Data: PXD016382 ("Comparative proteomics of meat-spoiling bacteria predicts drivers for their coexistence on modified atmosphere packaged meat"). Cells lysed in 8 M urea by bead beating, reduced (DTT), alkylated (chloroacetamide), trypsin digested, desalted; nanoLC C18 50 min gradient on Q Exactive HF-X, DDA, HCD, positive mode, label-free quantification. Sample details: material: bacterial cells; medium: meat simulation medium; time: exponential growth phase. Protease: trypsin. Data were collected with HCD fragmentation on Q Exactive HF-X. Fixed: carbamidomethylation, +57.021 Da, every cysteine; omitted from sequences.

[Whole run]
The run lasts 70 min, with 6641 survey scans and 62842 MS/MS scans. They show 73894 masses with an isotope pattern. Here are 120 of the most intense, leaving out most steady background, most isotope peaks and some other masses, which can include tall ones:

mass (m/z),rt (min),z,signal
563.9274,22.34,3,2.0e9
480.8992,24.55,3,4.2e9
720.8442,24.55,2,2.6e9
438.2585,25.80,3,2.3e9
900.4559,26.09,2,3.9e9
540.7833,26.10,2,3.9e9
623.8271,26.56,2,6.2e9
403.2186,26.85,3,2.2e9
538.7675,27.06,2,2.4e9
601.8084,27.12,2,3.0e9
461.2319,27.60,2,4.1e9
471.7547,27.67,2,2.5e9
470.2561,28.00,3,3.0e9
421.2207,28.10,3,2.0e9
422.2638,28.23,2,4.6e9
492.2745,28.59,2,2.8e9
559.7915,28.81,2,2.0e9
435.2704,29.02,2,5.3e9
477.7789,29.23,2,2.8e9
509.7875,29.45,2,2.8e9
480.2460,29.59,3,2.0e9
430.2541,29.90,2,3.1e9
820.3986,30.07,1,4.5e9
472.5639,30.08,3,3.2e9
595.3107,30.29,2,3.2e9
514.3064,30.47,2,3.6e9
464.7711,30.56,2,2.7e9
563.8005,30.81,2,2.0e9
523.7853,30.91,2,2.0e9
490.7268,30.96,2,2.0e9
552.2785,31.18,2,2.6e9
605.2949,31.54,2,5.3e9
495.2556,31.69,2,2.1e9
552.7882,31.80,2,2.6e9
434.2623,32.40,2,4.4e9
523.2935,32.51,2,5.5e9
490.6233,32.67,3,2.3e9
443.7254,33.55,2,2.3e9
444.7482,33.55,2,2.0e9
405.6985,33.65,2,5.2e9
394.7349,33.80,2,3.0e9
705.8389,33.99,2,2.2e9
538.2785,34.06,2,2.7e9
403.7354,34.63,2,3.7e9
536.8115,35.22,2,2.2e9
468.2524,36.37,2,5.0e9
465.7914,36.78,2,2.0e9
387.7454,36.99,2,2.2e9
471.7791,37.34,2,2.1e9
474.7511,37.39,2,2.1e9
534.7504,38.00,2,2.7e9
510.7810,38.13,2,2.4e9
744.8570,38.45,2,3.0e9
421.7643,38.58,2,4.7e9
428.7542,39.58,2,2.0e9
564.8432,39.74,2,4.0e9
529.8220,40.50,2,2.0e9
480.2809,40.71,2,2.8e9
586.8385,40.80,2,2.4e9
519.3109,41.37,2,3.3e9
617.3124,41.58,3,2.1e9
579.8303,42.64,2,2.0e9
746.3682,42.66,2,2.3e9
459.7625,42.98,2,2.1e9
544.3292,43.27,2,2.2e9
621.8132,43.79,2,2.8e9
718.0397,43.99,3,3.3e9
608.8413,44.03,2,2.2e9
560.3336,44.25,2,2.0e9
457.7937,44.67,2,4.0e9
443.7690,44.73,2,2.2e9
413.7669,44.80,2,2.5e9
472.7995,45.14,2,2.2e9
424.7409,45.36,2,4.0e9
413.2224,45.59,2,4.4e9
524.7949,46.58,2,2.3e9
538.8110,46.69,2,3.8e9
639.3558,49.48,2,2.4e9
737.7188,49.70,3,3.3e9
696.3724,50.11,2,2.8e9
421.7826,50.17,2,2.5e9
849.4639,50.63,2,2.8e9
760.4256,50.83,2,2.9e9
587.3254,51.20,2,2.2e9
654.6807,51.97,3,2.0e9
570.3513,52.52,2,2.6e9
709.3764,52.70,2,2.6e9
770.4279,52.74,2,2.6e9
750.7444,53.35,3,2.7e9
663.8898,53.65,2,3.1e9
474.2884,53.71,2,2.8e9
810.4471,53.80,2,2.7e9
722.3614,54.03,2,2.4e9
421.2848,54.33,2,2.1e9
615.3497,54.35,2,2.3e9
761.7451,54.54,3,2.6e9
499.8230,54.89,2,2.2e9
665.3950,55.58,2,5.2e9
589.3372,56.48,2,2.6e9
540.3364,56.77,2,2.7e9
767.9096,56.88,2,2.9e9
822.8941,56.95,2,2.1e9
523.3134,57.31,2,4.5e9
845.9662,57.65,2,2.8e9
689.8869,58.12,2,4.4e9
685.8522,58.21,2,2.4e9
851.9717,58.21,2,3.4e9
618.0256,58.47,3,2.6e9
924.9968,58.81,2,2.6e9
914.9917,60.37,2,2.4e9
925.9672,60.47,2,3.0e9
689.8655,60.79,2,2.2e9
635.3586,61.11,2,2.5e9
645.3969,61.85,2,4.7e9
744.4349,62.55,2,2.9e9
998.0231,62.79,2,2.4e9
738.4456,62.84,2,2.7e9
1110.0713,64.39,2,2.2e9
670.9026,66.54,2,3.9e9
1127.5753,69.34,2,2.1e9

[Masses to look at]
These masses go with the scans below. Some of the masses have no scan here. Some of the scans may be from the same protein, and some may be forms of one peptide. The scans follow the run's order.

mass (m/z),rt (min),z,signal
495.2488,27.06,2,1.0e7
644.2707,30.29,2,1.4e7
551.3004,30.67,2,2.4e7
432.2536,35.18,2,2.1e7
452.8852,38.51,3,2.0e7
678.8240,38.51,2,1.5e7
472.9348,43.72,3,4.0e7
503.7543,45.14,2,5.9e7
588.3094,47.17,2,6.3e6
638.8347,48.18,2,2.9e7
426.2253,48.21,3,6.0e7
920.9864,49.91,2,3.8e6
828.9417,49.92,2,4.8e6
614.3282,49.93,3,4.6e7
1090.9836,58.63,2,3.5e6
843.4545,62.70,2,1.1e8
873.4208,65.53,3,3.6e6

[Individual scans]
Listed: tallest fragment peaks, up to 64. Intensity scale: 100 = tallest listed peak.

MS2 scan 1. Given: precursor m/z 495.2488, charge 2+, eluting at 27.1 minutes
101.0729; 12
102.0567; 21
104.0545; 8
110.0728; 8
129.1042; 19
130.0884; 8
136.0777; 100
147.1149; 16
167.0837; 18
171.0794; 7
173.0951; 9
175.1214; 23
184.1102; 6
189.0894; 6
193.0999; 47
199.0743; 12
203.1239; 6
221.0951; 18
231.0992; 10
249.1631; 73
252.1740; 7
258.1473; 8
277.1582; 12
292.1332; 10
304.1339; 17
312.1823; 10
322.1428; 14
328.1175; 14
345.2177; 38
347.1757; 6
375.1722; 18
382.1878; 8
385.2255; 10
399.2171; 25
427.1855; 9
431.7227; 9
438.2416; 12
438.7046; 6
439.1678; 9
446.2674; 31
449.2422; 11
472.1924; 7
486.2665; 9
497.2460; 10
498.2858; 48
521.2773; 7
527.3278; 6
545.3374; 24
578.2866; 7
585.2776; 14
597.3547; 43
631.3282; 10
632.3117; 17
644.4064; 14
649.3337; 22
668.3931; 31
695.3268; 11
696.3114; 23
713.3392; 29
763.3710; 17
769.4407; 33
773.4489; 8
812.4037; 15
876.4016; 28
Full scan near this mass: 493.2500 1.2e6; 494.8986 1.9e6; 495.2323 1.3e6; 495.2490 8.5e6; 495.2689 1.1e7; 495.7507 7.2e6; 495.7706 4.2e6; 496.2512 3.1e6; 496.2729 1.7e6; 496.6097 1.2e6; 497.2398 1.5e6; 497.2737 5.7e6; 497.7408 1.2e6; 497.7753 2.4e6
Peak labels:
101.0729: imm Q
104.0545: imm M
129.1042: y1-H2O
130.0884: y1-NH3
136.0777: imm Y
147.1149: y1
249.1631: a2
258.1473: y2-NH3
277.1582: b2
438.2416: y3
438.7046: y6++
439.1678: YQM(ox) internal
521.2773: y4-CH4SO
585.2776: y4
696.3114: y5-NH3
713.3392: y5
812.4037: y6-CH4SO
876.4016: y6
Call: LYQM(ox)YQK 0.99

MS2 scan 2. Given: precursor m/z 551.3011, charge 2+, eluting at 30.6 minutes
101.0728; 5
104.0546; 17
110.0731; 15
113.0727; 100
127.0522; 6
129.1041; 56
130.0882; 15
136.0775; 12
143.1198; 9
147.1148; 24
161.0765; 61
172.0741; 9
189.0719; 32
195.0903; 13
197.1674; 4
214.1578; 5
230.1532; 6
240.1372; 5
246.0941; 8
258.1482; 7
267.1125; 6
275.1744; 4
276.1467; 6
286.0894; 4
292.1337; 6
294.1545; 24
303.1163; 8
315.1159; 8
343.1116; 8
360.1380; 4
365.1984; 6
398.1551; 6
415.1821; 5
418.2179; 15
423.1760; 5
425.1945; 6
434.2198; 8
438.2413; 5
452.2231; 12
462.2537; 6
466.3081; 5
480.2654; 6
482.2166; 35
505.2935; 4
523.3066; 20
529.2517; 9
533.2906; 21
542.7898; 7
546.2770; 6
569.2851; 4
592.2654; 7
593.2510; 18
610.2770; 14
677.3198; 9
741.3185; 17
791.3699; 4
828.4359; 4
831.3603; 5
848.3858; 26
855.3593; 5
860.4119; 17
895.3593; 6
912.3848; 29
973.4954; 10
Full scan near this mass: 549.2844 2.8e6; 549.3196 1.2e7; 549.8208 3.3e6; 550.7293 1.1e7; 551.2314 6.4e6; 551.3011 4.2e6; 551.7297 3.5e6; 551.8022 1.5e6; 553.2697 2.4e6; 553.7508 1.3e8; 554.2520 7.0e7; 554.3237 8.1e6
Peak labels:
101.0728: imm Q
104.0546: imm M
129.1041: y1-H2O
130.0882: y1-NH3
136.0775: imm Y
147.1148: y1
258.1482: y2-NH3
275.1744: y2
438.2413: y3
542.7898: precursor-NH3++
569.2851: y4
860.4119: y6
973.4954: y7
Call: KLYQMYQK 0.90
Further peaks fit a co-eluting peptide: GMGNMQGM(ox)MK (2+, m/z 550.73): b2 189.0719, b3 246.0941, b4 360.1380, y3 425.1945, y4 482.2166, y5 610.2770, y6 741.3185, y7 855.3593, y8 912.3848

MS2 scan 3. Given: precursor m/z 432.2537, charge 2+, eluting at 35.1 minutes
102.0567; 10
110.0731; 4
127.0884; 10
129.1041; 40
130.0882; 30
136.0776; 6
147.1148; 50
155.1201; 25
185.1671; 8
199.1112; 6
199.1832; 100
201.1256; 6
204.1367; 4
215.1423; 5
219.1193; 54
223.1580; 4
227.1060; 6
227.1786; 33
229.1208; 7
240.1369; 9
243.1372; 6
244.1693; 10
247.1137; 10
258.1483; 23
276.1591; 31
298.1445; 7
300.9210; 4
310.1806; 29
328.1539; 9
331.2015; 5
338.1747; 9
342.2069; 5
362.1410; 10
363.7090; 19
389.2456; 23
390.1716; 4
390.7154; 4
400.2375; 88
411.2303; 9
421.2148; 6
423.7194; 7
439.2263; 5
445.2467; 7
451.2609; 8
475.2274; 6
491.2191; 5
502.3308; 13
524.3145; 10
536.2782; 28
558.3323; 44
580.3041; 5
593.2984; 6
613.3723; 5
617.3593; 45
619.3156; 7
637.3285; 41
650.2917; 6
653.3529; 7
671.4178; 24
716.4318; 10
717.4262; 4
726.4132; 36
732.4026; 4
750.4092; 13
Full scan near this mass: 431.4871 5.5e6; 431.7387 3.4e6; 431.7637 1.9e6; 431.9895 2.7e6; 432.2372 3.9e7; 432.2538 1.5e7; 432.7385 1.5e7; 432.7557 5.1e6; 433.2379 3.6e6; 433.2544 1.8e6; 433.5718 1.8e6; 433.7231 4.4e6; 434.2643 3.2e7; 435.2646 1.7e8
Peak labels:
102.0567: imm E
129.1041: y1-H2O
130.0882: y1-NH3
136.0776: imm Y
147.1148: y1
199.1832: a2
227.1786: b2
310.1806: y2
328.1539: TPE internal
390.1716: PEY internal
421.2148: y3-H2O
439.2263: y3
491.2191: TPEY internal
536.2782: y4
619.3156: y5-H2O
637.3285: y5
732.4026: y6-H2O
750.4092: y6
Call: IITPEYK 0.99
Further peaks fit a co-eluting peptide: M(ox)VDIIEK (2+, m/z 432.24): b2 247.1137, y2 276.1591, b3 362.1410, y3 389.2456, b4 475.2274, y4 502.3308, y5 617.3593, y6 716.4318

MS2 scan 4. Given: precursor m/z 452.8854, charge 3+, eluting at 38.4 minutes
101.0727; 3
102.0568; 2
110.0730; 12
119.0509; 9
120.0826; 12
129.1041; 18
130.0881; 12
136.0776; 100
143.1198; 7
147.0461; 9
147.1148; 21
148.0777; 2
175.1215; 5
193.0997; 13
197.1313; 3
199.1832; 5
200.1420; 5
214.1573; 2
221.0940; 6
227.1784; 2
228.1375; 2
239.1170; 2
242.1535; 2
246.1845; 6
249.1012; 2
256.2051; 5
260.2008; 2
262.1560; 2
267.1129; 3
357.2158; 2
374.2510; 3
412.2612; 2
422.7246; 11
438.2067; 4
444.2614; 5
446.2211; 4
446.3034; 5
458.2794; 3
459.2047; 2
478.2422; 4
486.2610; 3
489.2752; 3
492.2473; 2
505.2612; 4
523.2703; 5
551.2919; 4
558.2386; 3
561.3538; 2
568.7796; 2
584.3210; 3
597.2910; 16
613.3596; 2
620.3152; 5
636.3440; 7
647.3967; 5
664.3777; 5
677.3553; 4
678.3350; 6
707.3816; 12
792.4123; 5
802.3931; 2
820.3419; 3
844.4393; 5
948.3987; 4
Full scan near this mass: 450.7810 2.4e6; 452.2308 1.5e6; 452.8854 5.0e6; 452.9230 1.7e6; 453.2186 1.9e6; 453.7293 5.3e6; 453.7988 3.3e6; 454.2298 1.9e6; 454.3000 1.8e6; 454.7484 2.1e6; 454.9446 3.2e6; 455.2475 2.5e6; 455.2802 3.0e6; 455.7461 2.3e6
Peak labels:
101.0727: imm Q
102.0568: imm E
110.0730: imm H
120.0826: imm F
129.1041: y1-H2O
130.0881: y1-NH3
136.0776: imm Y
147.1148: y1
193.0997: a2
200.1420: QV-CO internal
221.0940: b2
228.1375: QV internal
239.1170: EH-CO internal
246.1845: y2
249.1012: EH-H2O internal
267.1129: EH internal
357.2158: y3-NH3
422.7246: y7++
478.2422: y8-H2O++
489.2752: y4
568.7796: y9++
597.2910: y10++
636.3440: y5
707.3816: y6
844.4393: y7
Call: YGYEHAFDQVK 0.99

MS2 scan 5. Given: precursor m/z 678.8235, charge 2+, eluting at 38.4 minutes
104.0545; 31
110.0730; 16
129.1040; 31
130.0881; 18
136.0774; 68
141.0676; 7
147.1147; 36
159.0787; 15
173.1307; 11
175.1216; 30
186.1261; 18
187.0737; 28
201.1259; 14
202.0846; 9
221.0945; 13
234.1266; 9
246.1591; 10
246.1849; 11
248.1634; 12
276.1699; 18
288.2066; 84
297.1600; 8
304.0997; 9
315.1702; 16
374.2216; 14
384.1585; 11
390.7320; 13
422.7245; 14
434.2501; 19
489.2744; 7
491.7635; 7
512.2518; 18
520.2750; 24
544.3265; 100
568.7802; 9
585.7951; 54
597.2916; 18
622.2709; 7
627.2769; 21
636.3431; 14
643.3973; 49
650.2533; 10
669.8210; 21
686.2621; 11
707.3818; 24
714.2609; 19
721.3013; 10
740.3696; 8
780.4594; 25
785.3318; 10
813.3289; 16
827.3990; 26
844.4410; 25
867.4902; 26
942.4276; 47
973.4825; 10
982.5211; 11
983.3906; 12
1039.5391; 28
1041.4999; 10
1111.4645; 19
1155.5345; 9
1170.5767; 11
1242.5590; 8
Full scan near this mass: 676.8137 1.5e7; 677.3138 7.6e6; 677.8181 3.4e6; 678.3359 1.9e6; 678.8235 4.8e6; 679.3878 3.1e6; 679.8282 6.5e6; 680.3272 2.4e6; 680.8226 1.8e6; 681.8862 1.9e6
The same neutral mass as scan 4, at another charge and at about the same time. Shared peaks include scan 4's y2, y4, y5, y6, y7, y7++, y9++ and y10++.
Peak labels:
110.0730: imm H
129.1040: y1-H2O
130.0881: y1-NH3
136.0774: imm Y
147.1147: y1
221.0945: b2
246.1849: y2
384.1585: b3
422.7245: y7++
489.2744: y4
568.7802: y9++
597.2916: y10++
636.3431: y5
669.8210: precursor-H2O++
707.3818: y6
721.3013: b6
844.4410: y7
973.4825: y8
983.3906: b8
1111.4645: b9
Call: YGYEHAFDQVK 0.99
Further peaks fit a co-eluting peptide: LSNVDSIDYSSR (2+, m/z 678.33): y1 175.1216, b2 201.1259, b3 315.1702, y4 512.2518, y5 627.2769, y6 740.3696, y7 827.3990, y8 942.4276, y9 1041.4999, y10 1155.5345

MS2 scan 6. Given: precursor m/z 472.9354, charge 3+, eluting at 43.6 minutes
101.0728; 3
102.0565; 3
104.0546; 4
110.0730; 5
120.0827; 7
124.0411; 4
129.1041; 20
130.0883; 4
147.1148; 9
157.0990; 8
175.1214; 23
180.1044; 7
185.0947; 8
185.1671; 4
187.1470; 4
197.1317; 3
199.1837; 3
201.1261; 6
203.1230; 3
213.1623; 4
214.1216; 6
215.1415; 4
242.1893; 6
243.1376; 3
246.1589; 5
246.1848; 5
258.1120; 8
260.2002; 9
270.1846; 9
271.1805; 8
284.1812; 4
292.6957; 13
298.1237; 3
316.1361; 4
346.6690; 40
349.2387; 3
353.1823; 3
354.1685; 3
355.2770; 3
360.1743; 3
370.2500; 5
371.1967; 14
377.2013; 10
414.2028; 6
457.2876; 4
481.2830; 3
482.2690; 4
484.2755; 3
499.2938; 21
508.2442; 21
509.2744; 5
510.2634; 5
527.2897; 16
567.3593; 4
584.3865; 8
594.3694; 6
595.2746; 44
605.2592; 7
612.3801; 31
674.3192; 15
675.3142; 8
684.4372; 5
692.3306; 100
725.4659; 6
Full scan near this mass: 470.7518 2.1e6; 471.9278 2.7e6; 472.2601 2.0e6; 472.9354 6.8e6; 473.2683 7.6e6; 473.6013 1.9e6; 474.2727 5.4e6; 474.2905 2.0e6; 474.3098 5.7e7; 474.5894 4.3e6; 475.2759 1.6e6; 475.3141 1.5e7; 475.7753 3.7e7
Peak labels:
101.0728: imm Q
102.0565: imm E
104.0546: imm M
157.0990: PS-CO internal
175.1214: y1
185.0947: PS internal
215.1415: EI-CO internal
242.1893: b2
243.1376: EI internal
246.1589: y2
258.1120: QE internal
298.1237: PSM-H2O internal
316.1361: PSM internal
346.6690: y6++
360.1743: y3-NH3
370.2500: b3
371.1967: QEI internal
377.2013: y3
481.2830: b4-H2O
482.2690: b4-NH3
499.2938: b4
508.2442: y4
584.3865: a5
594.3694: b5-H2O
595.2746: y5
612.3801: b5
674.3192: y6-H2O
692.3306: y6
725.4659: b6
Call: IKQEIIPSMMAR 0.99

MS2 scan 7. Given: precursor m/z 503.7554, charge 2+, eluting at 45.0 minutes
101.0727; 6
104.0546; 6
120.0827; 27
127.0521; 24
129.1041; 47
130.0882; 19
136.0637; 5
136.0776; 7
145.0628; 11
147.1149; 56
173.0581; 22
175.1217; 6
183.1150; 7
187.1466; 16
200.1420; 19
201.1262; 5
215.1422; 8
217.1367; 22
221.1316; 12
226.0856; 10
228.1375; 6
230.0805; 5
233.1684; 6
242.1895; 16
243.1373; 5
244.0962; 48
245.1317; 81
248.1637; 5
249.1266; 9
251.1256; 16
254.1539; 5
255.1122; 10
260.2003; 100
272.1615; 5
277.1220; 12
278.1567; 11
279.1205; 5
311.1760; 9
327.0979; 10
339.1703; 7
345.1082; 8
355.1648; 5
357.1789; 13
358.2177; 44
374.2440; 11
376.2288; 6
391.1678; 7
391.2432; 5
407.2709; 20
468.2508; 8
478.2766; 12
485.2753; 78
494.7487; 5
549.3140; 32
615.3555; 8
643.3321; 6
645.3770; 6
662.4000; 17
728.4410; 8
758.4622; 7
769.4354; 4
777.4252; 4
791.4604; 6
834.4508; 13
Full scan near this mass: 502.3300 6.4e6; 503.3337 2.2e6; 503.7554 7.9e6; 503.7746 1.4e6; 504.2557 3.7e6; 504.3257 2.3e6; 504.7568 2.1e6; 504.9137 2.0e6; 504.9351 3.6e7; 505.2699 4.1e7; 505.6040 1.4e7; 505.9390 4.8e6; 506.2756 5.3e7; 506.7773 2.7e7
Peak labels:
104.0546: imm M
129.1041: y1-H2O
130.0882: y1-NH3
145.0628: a2
147.1149: y1
173.0581: b2
230.0805: b3
278.1567: y2
327.0979: b4-H2O
345.1082: b4
357.1789: GDIA internal
391.2432: y3
478.2766: y4
494.7487: precursor-H2O++
549.3140: y5
645.3770: y6-NH3
662.4000: y6
777.4252: y7
834.4508: y8
Call: GDGDIASLMK 0.99

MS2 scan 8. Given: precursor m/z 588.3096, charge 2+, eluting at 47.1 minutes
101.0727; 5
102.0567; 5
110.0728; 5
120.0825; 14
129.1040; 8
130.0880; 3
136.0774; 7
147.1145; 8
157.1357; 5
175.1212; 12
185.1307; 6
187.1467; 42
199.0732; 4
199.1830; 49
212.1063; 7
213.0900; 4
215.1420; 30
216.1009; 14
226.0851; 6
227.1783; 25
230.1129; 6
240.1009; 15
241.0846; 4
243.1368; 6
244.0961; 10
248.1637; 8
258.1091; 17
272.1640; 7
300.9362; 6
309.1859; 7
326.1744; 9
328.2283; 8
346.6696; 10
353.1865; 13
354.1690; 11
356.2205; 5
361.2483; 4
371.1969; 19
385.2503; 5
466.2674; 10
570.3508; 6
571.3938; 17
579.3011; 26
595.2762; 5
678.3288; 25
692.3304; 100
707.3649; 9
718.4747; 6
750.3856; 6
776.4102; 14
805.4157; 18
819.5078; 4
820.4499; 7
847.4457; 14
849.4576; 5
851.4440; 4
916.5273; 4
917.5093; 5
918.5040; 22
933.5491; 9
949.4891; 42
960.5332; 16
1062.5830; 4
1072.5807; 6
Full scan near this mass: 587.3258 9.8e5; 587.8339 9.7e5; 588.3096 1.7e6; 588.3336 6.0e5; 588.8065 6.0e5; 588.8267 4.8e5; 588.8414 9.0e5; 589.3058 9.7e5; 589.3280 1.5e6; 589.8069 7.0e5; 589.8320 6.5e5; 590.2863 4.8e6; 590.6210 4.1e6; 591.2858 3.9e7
Compared with scan 6, the neutral mass is about 241.18 Da lighter. The peaks in common include scan 6's y1, y5, y6 and y6++. Moved by the same mass: that scan's b4 to 258.1091 (b2 here), b5 to 371.1969 (b3 here).
Peak labels:
101.0727: a1
102.0567: imm E
175.1212: y1
240.1009: b2-H2O
241.0846: b2-NH3
258.1091: b2
346.6696: y6++
353.1865: b3-H2O
354.1690: b3-NH3
356.2205: EII internal
371.1969: b3
466.2674: b4-H2O
579.3011: precursor-H2O++
595.2762: y5
692.3304: y6
805.4157: y7
918.5040: y8
Call: QEIIPSMMAR 0.99

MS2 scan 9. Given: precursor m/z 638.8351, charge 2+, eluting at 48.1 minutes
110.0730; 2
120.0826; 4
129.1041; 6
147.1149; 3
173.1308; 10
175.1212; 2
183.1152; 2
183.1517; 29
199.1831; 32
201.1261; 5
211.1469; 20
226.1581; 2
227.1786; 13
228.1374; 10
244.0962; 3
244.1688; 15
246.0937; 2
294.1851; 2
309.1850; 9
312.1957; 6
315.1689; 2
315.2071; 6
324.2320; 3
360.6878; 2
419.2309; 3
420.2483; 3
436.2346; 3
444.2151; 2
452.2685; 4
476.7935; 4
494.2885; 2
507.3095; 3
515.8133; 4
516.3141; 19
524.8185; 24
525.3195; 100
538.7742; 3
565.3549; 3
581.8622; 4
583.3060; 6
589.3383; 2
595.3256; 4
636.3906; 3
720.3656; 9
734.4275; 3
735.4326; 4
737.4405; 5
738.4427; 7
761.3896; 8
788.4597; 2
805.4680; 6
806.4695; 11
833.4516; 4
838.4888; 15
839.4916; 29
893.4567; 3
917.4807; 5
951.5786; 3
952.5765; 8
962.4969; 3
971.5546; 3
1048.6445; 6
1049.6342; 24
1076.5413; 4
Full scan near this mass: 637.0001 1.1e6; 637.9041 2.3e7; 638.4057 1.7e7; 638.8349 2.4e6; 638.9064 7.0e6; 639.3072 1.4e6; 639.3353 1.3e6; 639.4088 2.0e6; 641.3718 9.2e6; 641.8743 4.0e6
Peak labels:
110.0730: imm H
120.0826: imm F
173.1308: a2
175.1212: y1
183.1152: b2-H2O
201.1261: b2
315.1689: b3
360.6878: y5++
436.2346: y3
444.2151: b4
538.7742: y8++
583.3060: y4
720.3656: y5
833.4516: y6
962.4969: y7
1076.5413: y8
Call: SLNELHFFNR 0.90
Further peaks fit a co-eluting peptide: LLPLTTALHAPK (2+, m/z 637.90): y1 147.1149, b2 227.1786, y2 244.1688, y3 315.2071, b3 324.2320, y4 452.2685, y5 565.3549, y6 636.3906, y7 737.4405, y8 838.4888, y9 951.5786

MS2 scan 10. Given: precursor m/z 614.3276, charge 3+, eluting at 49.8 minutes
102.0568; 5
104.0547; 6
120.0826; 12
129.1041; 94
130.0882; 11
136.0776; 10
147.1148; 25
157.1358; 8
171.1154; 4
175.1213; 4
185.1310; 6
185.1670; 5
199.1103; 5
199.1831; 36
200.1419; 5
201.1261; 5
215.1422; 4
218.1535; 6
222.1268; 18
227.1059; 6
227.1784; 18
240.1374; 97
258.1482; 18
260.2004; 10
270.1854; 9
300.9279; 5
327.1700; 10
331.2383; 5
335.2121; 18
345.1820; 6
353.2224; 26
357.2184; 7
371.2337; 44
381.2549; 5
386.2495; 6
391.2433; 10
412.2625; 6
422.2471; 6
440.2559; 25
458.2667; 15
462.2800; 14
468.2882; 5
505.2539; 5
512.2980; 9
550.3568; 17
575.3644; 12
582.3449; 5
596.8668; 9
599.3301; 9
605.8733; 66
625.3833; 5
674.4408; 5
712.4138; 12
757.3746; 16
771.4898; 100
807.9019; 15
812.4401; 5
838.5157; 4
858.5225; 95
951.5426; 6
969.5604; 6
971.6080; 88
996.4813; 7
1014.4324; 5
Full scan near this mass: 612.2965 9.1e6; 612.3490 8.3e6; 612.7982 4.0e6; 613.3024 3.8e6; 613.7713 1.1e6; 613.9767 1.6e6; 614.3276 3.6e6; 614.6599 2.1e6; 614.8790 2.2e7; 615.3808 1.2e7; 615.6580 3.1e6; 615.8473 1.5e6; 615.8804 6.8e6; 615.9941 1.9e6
Peak labels:
102.0568: imm E
104.0547: imm M
120.0826: imm F
129.1041: y1-H2O
130.0882: y1-NH3
136.0776: imm Y
147.1148: y1
199.1831: a2
200.1419: y2-H2O
201.1261: y2-NH3
218.1535: y2
227.1784: b2
331.2383: y3
505.2539: y12+++
757.3746: y12++
807.9019: y13++
996.4813: y8
Call: IITPEYKEEMFELAK 0.90
Further peaks fit a co-eluting peptide: EKLSPVLAMIK (2+, m/z 614.88): b2 258.1482, y2 260.2004, b3 371.2337, y3 391.2433, b4 458.2667, y4 462.2800, y5 575.3644, y6 674.4408, y7 771.4898, b8 838.5157, y8 858.5225, b9 969.5604, y9 971.6080

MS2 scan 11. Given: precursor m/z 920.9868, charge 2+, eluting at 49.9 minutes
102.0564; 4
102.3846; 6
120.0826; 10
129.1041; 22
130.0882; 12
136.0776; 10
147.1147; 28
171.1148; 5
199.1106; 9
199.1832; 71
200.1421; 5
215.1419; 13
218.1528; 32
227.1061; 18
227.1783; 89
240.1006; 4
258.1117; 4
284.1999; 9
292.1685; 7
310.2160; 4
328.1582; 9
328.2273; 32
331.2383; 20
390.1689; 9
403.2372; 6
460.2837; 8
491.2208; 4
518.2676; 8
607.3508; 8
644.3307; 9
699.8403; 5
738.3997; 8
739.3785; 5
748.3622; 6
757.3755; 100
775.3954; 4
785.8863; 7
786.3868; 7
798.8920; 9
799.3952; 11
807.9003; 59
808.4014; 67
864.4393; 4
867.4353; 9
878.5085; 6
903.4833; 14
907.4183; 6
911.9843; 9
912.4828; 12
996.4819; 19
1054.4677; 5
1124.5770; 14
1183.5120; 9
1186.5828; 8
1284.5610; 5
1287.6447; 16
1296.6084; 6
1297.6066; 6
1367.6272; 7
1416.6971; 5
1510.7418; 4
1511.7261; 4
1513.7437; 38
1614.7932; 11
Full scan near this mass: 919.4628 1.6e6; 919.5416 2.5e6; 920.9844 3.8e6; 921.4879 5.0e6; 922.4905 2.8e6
The same neutral mass as scan 10, at another charge and at about the same time. Shared peaks include that scan's b2, y1, y2, y3, y8, y12++ and y13++.
Peak labels:
102.0564: imm E
120.0826: imm F
129.1041: y1-H2O
130.0882: y1-NH3
136.0776: imm Y
147.1147: y1
171.1148: TP-CO internal
199.1106: TP internal
199.1832: a2
200.1421: y2-H2O
215.1419: IT internal
218.1528: y2
227.1061: PE internal
227.1783: b2
292.1685: YK internal
310.2160: b3-H2O
328.2273: b3
331.2383: y3
390.1689: PEY internal
460.2837: y4
491.2208: TPEY internal
518.2676: PEYK internal
607.3508: y5
644.3307: y10++
699.8403: y11-H2O++
738.3997: y6
757.3755: y12++
798.8920: y13-H2O++
799.3952: y13-H2O++ iso1
807.9003: y13++
808.4014: y13++ iso1
864.4393: y14++
867.4353: y7
911.9843: precursor-H2O++
912.4828: precursor-H2O++ iso1
996.4819: y8
1124.5770: y9
1287.6447: y10
1416.6971: y11
1510.7418: b12
1513.7437: y12
1614.7932: y13
Call: IITPEYKEEMFELAK 0.99

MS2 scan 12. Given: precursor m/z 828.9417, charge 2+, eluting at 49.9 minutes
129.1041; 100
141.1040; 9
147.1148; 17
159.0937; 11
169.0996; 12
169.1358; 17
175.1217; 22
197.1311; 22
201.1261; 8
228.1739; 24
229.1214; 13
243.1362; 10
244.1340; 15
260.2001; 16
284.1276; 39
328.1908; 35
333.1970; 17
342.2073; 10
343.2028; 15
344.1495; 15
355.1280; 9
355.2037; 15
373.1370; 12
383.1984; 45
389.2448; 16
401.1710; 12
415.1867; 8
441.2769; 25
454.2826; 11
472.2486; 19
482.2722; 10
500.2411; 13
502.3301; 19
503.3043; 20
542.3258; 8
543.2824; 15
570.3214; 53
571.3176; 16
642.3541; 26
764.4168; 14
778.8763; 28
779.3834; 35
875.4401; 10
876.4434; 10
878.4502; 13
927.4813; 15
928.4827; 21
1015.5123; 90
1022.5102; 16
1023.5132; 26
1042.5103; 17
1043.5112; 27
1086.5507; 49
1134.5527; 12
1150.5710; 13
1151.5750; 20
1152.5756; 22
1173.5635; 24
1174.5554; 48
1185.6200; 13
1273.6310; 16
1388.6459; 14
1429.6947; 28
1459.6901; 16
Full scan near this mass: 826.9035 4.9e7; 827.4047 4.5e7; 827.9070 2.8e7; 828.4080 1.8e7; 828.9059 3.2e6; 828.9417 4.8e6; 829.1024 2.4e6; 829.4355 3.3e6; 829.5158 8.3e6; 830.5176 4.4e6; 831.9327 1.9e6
Peak labels:
129.1041: y1-H2O
147.1148: y1
159.0937: imm W
228.1739: b2
333.1970: y2
343.2028: b3
344.1495: DEV internal
415.1867: DEVA internal
472.2486: b4
503.3043: y4
571.3176: b5
642.3541: b6
1015.5123: y8
1022.5102: b9-NH3
1086.5507: y9
1185.6200: y10
1429.6947: y12
Call: VKDEVAPWNDGLWK 0.90

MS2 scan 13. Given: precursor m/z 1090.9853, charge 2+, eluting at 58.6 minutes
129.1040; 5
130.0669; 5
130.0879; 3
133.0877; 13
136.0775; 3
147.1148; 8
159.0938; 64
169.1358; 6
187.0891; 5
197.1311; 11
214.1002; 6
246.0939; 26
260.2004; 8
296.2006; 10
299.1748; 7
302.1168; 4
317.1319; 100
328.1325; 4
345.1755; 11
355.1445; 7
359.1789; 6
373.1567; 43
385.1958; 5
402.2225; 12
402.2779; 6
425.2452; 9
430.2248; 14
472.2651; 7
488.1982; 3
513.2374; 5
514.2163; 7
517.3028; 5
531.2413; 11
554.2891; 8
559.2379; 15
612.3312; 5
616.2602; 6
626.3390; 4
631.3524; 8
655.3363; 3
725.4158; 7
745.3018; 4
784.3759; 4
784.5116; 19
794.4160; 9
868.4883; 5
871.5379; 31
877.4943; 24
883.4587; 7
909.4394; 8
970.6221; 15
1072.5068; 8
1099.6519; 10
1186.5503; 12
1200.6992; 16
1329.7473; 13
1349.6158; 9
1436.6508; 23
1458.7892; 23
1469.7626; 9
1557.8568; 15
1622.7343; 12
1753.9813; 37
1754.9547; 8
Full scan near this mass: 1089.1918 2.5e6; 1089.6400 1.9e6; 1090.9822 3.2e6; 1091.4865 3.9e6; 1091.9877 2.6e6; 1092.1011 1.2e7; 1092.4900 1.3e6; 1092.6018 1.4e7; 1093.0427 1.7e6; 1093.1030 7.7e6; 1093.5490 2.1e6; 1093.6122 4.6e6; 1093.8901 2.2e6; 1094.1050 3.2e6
Peak labels:
129.1040: y1-H2O
130.0879: y1-NH3
136.0775: imm Y
147.1148: y1
159.0938: imm W
260.2004: y2
355.1445: b3-H2O
373.1567: b3
488.1982: DWW internal
517.3028: y4
531.2413: a4
559.2379: b4
631.3524: y5
794.4160: y6
909.4394: y7
1072.5068: y8
1186.5503: y9
1349.6158: y10
1436.6508: y11
1622.7343: y12
Call: ADWWWSYNYDYNQELK 0.99

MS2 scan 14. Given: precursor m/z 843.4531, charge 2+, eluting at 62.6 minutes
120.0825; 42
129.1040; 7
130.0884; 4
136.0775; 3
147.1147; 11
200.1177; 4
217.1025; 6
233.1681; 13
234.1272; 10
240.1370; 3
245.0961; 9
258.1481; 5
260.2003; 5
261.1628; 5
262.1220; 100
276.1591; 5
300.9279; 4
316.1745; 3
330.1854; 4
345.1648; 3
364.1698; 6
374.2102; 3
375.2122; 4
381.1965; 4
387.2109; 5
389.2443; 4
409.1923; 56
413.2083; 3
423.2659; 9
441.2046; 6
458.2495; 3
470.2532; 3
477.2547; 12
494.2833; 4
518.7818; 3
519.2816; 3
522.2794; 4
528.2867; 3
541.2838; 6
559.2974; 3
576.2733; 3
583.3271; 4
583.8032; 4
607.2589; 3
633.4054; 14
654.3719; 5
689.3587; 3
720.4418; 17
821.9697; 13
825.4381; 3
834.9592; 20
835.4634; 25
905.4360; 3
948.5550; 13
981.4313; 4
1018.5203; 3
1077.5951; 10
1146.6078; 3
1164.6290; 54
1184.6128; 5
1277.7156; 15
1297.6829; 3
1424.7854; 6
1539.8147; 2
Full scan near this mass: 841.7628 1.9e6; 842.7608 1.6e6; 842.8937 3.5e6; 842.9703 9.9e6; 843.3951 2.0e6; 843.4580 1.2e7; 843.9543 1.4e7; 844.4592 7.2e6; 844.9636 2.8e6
Peak labels:
120.0825: imm F
129.1040: y1-H2O
130.0884: y1-NH3
136.0775: imm Y
147.1147: y1
233.1681: FI-CO internal
234.1272: a2
245.0961: b2-NH3
260.2003: y2
261.1628: FI internal
262.1220: b2
374.2102: PLY internal
381.1965: a3
409.1923: b3
413.2083: IDSP internal
423.2659: y3
494.2833: a4
522.2794: b4
633.4054: y5
720.4418: y6
835.4634: y7
948.5550: y8
1077.5951: y9
1164.6290: y10
1277.7156: y11
1424.7854: y12
Call: FNFISEIDSPLYLK 0.99

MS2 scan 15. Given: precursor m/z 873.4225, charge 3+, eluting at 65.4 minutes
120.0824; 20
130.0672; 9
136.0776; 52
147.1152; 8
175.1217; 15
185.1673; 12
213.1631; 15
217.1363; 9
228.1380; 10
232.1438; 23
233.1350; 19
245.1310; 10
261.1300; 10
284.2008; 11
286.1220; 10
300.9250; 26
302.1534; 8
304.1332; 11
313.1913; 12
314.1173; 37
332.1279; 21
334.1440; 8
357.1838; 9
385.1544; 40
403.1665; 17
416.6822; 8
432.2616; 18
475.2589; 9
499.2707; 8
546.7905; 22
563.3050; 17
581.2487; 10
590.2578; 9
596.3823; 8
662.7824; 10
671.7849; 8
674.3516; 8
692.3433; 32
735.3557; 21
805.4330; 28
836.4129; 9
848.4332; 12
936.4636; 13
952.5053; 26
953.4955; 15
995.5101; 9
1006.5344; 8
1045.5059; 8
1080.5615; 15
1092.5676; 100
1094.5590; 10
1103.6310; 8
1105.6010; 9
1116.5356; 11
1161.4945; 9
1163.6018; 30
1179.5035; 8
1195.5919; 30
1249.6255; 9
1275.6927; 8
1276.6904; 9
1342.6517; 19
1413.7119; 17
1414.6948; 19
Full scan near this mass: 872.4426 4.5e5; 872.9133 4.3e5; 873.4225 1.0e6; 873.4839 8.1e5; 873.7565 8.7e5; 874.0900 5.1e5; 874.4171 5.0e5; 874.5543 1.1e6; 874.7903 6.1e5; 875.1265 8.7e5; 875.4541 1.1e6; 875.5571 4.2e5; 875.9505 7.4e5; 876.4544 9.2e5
Peak labels:
120.0824: imm F
136.0776: imm Y
175.1217: y1
546.7905: y8++
581.2487: b10-H2O++
590.2578: b10++
662.7824: b11-H2O++
671.7849: b11++
735.3557: y5
848.4332: y6
995.5101: y7
1092.5676: y8
1161.4945: b10-H2O
1163.6018: y9
1179.5035: b10
1276.6904: y10
Call: TM(ox)NEKEDDLSYLAPFLYSFYR 0.90

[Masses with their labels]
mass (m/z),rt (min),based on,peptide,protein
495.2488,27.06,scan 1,LYQM(ox)YQK,GNAT family N-acetyltransferase (A0AAW9JYM9)
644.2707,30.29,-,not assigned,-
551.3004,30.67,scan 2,KLYQMYQK,GNAT family N-acetyltransferase (A0AAW9JYM9)
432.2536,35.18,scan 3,IITPEYK,GNAT family N-acetyltransferase (A0AAW9JYM9)
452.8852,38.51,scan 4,YGYEHAFDQVK,GNAT family N-acetyltransferase (A0AAW9JYM9)
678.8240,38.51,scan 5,YGYEHAFDQVK,GNAT family N-acetyltransferase (A0AAW9JYM9)
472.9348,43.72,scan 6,IKQEIIPSMMAR,GNAT family N-acetyltransferase (A0AAW9JYM9)
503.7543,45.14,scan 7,GDGDIASLMK,GNAT family N-acetyltransferase (A0AAW9JYM9)
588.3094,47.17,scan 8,QEIIPSMMAR,GNAT family N-acetyltransferase (A0AAW9JYM9)
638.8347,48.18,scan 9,SLNELHFFNR,GNAT family N-acetyltransferase (A0AAW9JYM9)
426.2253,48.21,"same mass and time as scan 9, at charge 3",SLNELHFFNR,GNAT family N-acetyltransferase (A0AAW9JYM9)
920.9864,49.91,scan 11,IITPEYKEEMFELAK,GNAT family N-acetyltransferase (A0AAW9JYM9)
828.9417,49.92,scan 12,VKDEVAPWNDGLWK,GNAT family N-acetyltransferase (A0AAW9JYM9)
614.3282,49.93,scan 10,IITPEYKEEMFELAK,GNAT family N-acetyltransferase (A0AAW9JYM9)
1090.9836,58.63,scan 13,ADWWWSYNYDYNQELK,GNAT family N-acetyltransferase (A0AAW9JYM9)
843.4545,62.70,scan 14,FNFISEIDSPLYLK,GNAT family N-acetyltransferase (A0AAW9JYM9)
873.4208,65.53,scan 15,TM(ox)NEKEDDLSYLAPFLYSFYR,GNAT family N-acetyltransferase (A0AAW9JYM9)

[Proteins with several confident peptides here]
- Scans 1, 2, 3, 4, 5, 6, 7, 8, 9, 10, 11, 12, 13, 14 and 15: 13 peptides of GNAT family N-acetyltransferase (RAK27_01375, A0AAW9JYM9). These scans cover residues 6-20, 88-97, 102-122, 124-134, 166-173, 182-197, 272-283, 294-321 and 363-372 of its 398 residues.